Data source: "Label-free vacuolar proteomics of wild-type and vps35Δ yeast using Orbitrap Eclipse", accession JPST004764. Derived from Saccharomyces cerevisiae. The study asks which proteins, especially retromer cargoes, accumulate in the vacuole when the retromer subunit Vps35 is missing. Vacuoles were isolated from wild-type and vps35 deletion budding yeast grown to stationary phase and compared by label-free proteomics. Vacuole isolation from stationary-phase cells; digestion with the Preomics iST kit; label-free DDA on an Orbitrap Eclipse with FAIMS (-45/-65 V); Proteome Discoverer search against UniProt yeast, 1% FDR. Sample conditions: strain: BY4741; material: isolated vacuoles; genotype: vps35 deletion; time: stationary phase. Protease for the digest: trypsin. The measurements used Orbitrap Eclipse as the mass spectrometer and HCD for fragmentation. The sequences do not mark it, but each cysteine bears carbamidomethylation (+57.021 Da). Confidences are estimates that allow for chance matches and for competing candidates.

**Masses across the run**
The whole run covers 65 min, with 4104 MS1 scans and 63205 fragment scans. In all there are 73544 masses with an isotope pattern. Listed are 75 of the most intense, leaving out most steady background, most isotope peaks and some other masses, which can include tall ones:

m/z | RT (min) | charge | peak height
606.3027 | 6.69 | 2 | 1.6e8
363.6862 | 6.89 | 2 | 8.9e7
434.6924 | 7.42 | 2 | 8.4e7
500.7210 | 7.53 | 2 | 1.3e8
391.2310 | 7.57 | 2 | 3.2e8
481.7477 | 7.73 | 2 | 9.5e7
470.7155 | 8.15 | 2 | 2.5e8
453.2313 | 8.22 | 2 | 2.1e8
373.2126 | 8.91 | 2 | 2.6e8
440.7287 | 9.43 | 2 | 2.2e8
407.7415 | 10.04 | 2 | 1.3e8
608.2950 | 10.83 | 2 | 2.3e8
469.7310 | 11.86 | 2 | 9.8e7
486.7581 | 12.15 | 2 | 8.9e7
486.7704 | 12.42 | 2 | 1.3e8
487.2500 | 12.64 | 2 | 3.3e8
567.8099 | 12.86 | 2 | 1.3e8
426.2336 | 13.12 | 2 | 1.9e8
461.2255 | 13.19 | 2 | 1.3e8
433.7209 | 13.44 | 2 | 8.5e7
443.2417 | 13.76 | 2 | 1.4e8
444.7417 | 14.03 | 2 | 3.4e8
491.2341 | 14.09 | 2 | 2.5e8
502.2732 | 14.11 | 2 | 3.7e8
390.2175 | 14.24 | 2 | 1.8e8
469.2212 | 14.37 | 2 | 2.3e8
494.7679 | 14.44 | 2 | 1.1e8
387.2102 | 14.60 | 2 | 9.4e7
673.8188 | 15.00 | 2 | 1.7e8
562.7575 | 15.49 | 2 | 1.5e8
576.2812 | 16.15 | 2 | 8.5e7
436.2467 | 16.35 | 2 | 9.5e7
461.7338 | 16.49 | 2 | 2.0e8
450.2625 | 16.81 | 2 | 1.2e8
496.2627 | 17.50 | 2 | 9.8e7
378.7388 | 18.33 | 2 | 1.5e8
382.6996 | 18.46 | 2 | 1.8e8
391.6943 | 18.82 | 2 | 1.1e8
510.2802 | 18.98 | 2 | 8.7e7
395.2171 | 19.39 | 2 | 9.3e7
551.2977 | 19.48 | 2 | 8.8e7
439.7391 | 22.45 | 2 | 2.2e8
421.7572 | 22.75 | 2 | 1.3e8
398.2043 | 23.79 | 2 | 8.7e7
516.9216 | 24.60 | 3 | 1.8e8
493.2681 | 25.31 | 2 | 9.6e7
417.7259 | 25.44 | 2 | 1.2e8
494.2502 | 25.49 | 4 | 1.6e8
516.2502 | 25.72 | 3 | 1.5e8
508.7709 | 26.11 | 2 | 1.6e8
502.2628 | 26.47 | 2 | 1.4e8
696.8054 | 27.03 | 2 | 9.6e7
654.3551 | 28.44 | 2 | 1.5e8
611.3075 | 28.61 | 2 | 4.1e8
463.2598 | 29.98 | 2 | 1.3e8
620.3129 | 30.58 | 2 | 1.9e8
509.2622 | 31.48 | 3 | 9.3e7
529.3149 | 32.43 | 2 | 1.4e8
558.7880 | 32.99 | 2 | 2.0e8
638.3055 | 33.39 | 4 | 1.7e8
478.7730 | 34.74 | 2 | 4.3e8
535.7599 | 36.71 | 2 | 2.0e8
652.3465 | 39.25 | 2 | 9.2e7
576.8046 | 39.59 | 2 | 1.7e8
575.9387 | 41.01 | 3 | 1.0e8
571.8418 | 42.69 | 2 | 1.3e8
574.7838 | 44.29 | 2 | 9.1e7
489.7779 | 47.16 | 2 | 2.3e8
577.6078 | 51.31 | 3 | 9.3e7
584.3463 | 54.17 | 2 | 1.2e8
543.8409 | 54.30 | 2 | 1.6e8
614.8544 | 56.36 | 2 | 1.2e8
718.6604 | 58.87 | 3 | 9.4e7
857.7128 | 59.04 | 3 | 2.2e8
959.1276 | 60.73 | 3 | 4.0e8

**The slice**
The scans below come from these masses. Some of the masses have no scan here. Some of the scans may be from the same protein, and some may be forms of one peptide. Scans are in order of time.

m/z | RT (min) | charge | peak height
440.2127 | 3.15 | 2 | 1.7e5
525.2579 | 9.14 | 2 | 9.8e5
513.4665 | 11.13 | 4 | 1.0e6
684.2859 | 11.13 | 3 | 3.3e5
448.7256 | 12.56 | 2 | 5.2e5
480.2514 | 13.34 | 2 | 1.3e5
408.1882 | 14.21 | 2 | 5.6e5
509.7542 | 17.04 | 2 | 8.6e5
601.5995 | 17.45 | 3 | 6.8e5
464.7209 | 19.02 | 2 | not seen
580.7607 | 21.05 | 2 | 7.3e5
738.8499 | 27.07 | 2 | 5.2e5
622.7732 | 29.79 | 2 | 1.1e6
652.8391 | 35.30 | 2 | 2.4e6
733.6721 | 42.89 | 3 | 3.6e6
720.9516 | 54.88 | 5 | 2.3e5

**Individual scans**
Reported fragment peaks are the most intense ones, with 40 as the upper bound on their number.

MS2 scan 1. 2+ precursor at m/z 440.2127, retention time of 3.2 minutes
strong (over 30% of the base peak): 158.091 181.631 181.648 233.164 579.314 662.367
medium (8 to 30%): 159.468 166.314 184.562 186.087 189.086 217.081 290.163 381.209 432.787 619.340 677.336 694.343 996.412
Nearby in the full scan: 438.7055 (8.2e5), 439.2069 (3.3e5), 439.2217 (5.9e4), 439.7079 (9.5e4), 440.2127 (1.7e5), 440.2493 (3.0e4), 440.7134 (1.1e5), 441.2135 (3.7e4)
Matched peaks:
* 381.209 = y3
* 579.314 = y5
* 290.163 = y5 2+
* 694.343 = y6
* 186.087 = b2
* 158.091 = a2
Possible sequences:
* NADPTYAK 90%

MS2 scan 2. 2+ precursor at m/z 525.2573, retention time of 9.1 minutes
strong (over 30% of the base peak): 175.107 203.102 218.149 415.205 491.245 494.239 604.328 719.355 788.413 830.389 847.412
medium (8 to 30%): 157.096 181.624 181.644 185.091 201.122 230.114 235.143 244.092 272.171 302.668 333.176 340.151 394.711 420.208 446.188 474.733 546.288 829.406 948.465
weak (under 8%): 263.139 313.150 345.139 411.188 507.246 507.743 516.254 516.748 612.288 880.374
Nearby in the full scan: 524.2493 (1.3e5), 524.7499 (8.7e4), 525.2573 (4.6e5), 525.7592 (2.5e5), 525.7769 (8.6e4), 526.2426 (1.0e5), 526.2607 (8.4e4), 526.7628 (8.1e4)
Matched peaks:
* 218.149 = y2
* 333.176 = y3
* 420.208 = y4
* 491.245 = y5
* 604.328 = y6
* 302.668 = y6 2+
* 719.355 = y7
* 847.412 = y8
* 948.465 = y9
* 474.733 = y9 2+
* 203.102 = b2
* 446.188 = b4
* 201.122 = y2-NH3
* 829.406 = y8-H2O
* 830.389 = y8-NH3
* 415.205 = y8-H2O 2+
* 185.091 = b2-H2O
* 313.150 = b3-H2O
* 175.107 = a2
* 516.254 = parent-H2O 2+
* 516.748 = parent-NH3 2+
* 230.114 = internal-TQ
* 244.092 = internal-QD
* 345.139 = internal-TQD
Possible sequences:
* TTQDIASDAK 99%

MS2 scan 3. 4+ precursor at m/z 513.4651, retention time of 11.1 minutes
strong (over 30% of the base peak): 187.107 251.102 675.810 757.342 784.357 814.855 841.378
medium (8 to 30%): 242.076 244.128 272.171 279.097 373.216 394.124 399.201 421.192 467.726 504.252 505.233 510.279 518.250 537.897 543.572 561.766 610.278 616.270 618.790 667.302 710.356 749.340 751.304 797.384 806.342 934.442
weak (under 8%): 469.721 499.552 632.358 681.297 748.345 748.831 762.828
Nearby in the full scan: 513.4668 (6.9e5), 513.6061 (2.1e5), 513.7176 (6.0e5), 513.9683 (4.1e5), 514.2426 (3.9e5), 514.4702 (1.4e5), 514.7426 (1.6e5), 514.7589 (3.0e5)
Matched peaks:
* 272.171 = y2
* 373.216 = y3
* 510.279 = y4
* 710.356 = y6
* 797.384 = y7
* 399.201 = y7 2+
* 934.442 = y8
* 467.726 = y8 2+
* 518.250 = y9 2+
* 561.766 = y10 2+
* 618.790 = y11 2+
* 675.810 = y12 2+
* 757.342 = y13 2+
* 505.233 = y13 3+
* 814.855 = y14 2+
* 543.572 = y14 3+
* 610.278 = y11-NH3 2+
* 667.302 = y12-NH3 2+
* 748.831 = y13-NH3 2+
* 806.342 = y14-NH3 2+
* 242.076 = b3-H2O
* 251.102 = internal-DY-CO
* 279.097 = internal-DY
* 394.124 = internal-DYD
* 749.340 = y13-NH3 2+ iso1
Possible sequences:
* GSDYDYNNSTHSAEHTPR 99%

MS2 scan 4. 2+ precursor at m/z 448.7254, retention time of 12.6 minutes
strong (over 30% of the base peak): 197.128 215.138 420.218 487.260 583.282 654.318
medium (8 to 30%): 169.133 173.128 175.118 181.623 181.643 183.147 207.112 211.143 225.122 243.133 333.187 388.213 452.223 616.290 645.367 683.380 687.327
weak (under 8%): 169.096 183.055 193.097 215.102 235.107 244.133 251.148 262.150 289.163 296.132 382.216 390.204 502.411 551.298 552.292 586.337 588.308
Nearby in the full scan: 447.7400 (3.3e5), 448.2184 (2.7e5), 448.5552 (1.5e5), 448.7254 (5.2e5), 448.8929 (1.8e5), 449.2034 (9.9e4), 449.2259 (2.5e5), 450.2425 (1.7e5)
Matched peaks:
* 175.118 = y1
* 262.150 = y2
* 333.187 = y3
* 420.218 = y4
* 583.282 = y5
* 654.318 = y6
* 243.133 = b2
* 225.122 = b2-H2O
* 215.138 = a2
* 207.112 = internal-AY-CO
* 235.107 = internal-AY
Possible sequences:
* ELAYSASR 99%

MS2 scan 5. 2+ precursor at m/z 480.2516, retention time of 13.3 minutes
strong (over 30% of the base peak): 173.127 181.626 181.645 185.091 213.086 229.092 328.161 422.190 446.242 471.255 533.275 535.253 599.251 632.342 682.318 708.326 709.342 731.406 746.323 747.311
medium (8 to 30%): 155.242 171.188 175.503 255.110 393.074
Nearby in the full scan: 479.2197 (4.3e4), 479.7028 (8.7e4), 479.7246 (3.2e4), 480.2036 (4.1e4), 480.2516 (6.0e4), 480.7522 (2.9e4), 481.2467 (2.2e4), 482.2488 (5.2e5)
Matched peaks:
* 446.242 = y4
* 533.275 = y5
* 632.342 = y6
* 731.406 = y7
* 229.092 = b2
* 328.161 = b3
Possible sequences:
* NNVVSPAMK 99%

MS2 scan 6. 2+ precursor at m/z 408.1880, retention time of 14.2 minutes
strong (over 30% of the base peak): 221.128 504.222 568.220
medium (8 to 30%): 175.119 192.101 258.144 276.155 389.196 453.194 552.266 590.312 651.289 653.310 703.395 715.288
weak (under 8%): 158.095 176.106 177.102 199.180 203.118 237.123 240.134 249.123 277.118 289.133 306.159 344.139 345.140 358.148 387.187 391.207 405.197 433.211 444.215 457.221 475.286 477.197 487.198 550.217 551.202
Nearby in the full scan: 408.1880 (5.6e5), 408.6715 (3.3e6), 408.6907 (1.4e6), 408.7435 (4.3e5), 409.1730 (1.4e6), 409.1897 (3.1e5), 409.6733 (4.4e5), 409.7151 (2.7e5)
Matched peaks:
* 344.139 = y3
* 457.221 = y4
Possible sequences:
* AGTELGHM 55%

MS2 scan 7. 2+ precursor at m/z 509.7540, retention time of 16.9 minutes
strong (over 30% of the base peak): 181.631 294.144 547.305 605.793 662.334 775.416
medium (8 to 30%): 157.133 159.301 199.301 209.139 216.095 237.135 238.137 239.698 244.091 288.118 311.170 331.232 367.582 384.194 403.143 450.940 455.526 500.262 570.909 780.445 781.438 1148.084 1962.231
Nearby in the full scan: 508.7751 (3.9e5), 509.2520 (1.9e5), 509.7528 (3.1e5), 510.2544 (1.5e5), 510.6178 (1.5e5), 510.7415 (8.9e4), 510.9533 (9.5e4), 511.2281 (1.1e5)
Matched peaks:
* 331.232 = y3
* 547.305 = y5
* 662.334 = y6
* 775.416 = y7
* 244.091 = b2
* 216.095 = a2
* 288.118 = internal-SEA
* 403.143 = internal-DSEA
Possible sequences:
* ENIDSEALK 90%

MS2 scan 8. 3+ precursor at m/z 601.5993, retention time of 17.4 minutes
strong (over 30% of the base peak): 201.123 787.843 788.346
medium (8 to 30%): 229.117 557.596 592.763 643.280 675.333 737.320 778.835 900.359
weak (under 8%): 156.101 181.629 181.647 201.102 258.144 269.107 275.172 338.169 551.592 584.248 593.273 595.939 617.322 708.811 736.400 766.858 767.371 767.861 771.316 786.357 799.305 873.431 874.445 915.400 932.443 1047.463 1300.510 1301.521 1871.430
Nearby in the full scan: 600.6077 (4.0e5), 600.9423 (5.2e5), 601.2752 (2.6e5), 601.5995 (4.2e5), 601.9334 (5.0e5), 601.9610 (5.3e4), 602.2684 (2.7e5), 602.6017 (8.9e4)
Matched peaks:
* 275.172 = y2
* 675.333 = y6
* 338.169 = y6 2+
* 932.443 = y8
* 1047.463 = y9
* 592.763 = y10 2+
* 643.280 = y11 2+
* 708.811 = y12 2+
* 737.320 = y13 2+
* 787.843 = y14 2+
* 229.117 = b2
* 258.144 = y2-NH3
* 786.357 = y7-H2O
* 915.400 = y8-NH3
* 584.248 = y10-NH3 2+
* 778.835 = y14-H2O 2+
* 201.123 = a2
* 788.346 = y14 2+ iso1
Possible sequences:
* DITGMTHDQEPSSEQK 99%

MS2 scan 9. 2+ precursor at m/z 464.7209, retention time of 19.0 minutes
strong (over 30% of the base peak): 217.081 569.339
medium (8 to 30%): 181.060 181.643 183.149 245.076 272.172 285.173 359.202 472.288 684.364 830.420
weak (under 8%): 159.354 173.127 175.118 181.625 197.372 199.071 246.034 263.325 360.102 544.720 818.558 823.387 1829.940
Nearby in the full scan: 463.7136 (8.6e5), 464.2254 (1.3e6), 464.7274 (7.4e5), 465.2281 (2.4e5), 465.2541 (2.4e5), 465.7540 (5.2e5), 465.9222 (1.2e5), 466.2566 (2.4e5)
Matched peaks:
* 175.118 = y1
* 272.172 = y2
* 359.202 = y3
* 472.288 = y4
* 569.339 = y5
* 285.173 = y5 2+
* 684.364 = y6
* 245.076 = b2
* 360.102 = b3
* 217.081 = a2
Possible sequences:
* DEDPLSPR 99%

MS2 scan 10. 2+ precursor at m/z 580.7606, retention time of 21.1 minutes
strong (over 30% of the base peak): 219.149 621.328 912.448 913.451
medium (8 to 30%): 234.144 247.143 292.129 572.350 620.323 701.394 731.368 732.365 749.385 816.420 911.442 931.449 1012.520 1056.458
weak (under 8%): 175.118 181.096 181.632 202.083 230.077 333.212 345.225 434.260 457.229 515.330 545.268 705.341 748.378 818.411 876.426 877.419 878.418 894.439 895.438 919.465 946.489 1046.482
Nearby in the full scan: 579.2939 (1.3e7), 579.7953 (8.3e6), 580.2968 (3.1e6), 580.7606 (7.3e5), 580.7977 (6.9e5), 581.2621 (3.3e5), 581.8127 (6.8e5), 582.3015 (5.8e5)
Matched peaks:
* 175.118 = y1
* 345.225 = y3
* 515.330 = y5
* 572.350 = y6
* 701.394 = y7
* 816.420 = y8
* 931.449 = y9
* 1046.482 = y10
* 230.077 = b2
* 202.083 = a2
Possible sequences:
* NDDDEGGLGIR 99%

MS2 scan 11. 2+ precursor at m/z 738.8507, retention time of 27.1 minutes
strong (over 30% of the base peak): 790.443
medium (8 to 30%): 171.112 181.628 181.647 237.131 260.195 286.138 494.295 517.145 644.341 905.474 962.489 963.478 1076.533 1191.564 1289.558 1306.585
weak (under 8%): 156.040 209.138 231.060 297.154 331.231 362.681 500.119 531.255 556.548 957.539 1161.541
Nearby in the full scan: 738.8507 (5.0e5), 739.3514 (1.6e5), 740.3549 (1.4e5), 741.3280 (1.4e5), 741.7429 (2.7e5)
Matched peaks:
* 260.195 = y2
* 331.231 = y3
* 494.295 = y4
* 790.443 = y7
* 905.474 = y8
* 962.489 = y9
* 1076.533 = y10
* 1191.564 = y11
* 1306.585 = y12
* 171.112 = b2
* 286.138 = b3
* 1289.558 = y12-NH3
* 231.060 = internal-DD
* 297.154 = internal-PAQ
* 531.255 = internal-PAQYA
* 644.341 = internal-PAQYAI
Possible sequences:
* AVDDNGDPAQYAIK 99%

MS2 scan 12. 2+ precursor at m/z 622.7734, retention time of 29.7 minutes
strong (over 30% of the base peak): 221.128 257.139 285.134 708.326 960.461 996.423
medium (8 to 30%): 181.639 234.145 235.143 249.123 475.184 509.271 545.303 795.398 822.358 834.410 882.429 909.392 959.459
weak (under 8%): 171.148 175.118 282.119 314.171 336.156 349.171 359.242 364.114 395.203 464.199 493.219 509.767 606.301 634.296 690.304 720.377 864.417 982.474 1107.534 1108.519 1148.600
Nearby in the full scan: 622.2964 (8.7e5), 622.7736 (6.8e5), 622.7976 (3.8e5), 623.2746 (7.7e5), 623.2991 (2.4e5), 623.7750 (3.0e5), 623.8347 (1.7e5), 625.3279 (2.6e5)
Matched peaks:
* 234.145 = y2
* 349.171 = y3
* 464.199 = y4
* 708.326 = y6
* 822.358 = y7
* 909.392 = y8
* 996.423 = y9
* 249.123 = b2
* 336.156 = b3
* 690.304 = y6-H2O
* 221.128 = a2
* 475.184 = internal-PFDD
Possible sequences:
* TFSSNPFDDSK 99%

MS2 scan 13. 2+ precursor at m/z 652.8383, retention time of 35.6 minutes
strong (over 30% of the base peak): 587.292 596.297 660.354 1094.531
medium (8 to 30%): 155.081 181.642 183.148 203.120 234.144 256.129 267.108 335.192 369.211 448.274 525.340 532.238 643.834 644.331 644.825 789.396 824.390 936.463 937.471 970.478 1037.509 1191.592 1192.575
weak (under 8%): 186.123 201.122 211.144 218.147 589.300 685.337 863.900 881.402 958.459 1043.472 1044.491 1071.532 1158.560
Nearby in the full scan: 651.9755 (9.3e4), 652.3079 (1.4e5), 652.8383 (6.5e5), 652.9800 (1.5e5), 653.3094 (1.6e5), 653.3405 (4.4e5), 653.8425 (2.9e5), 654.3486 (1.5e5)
Matched peaks:
* 234.144 = y2
* 448.274 = y4
* 660.354 = y6
* 789.396 = y7
* 936.463 = y8
* 1037.509 = y9
* 1094.531 = y10
* 1191.592 = y11
* 596.297 = y11 2+
* 211.144 = b2
* 369.211 = b4
* 1071.532 = b10
* 1158.560 = b11
* 587.292 = y11-H2O 2+
* 183.148 = a2
* 643.834 = parent-H2O 2+
* 155.081 = internal-PG
* 201.122 = internal-LS
* 256.129 = internal-PGT
* 532.238 = internal-PGTFE
* 644.331 = parent-H2O 2+ iso1
* 937.471 = y8 iso1
Possible sequences:
* IPGTFEPDTLSK 99%

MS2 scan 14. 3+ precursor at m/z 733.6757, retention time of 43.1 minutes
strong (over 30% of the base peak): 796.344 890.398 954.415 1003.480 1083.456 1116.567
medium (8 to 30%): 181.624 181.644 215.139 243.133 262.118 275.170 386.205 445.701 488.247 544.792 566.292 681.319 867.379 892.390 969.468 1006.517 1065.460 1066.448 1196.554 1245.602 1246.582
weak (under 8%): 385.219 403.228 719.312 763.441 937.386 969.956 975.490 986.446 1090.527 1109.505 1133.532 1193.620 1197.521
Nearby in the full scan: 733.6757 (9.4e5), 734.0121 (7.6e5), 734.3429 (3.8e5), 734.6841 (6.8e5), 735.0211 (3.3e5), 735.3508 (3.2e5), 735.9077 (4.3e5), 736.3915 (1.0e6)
Matched peaks:
* 275.170 = y2
* 403.228 = y3
* 566.292 = y4
* 681.319 = y5
* 796.344 = y6
* 867.379 = y7
* 954.415 = y8
* 1083.456 = y9
* 262.118 = b2
* 890.398 = b7
* 445.701 = b7 2+
* 1003.480 = b8
* 1116.567 = b9
* 1245.602 = b10
* 385.219 = y3-H2O
* 386.205 = y3-NH3
* 937.386 = y8-NH3
* 986.446 = b8-NH3
* 975.490 = a8
* 215.139 = internal-IE-CO
* 243.133 = internal-IE
Possible sequences:
* FNIERDDILESADDYQQK 99%

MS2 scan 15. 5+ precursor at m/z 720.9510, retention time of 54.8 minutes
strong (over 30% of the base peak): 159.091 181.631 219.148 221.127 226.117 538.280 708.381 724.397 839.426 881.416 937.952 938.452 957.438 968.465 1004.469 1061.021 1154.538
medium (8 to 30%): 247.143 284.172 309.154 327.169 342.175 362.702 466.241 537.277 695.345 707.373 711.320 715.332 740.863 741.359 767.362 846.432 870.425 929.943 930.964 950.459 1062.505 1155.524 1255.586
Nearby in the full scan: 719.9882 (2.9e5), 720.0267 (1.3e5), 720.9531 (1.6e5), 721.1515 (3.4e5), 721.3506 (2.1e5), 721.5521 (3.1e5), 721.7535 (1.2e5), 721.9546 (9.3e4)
Matched peaks:
* 284.172 = y2
* 724.397 = y6
* 362.702 = y6 2+
* 839.426 = y7
* 968.465 = y8
* 1154.538 = y9
* 1255.586 = y10
* 740.863 = y12 2+
* 247.143 = b2
* 1004.469 = b17 2+
* 1061.021 = b18 2+
* 707.373 = y6-NH3
* 950.459 = y8-H2O
* 219.148 = a2
* 226.117 = internal-PQ
* 342.175 = internal-NNI
* 159.091 = Imm-W
* 741.359 = y12 2+ iso1
Possible sequences:
* FVNNIFPYHGYIHNYGAIPQTWEDPTIEHK 90%

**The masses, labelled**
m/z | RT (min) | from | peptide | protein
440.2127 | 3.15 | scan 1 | NADPTYAK | HBT1
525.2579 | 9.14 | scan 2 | TTQDIASDAK | HBT1
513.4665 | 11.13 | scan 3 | GSDYDYNNSTHSAEHTPR | HBT1
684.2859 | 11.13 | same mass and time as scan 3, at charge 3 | GSDYDYNNSTHSAEHTPR | HBT1
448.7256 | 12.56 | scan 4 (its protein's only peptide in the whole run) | ELAYSASR | MRPL4 (rests on one peptide)
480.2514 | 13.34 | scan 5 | NNVVSPAMK | HBT1
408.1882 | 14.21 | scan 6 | AGTELGHM (uncertain) | HBT1, if the peptide is right
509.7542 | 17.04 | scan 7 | ENIDSEALK | UTP14
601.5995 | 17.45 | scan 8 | DITGMTHDQEPSSEQK | HBT1
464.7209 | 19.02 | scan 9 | DEDPLSPR | HBT1
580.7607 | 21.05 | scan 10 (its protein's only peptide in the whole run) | NDDDEGGLGIR | SPT2 (rests on one peptide)
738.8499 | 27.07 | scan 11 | AVDDNGDPAQYAIK | YRB2
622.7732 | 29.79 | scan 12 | TFSSNPFDDSK | HBT1
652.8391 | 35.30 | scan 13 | IPGTFEPDTLSK | HBT1
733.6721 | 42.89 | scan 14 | FNIERDDILESADDYQQK | HBT1
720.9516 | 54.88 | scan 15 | FVNNIFPYHGYIHNYGAIPQTWEDPTIEHK | PPA2

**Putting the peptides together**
- Scans 1, 2, 3, 5, 8, 9, 12, 13 and 14: 9 peptides of Protein HBT1 (HBT1, Q07653). These scans cover residues 456-473, 579-587, 649-660, 666-673, 731-740, 766-776, 816-823, 826-841 and 982-999 of its 1046 residues. Scan 6 may belong here too.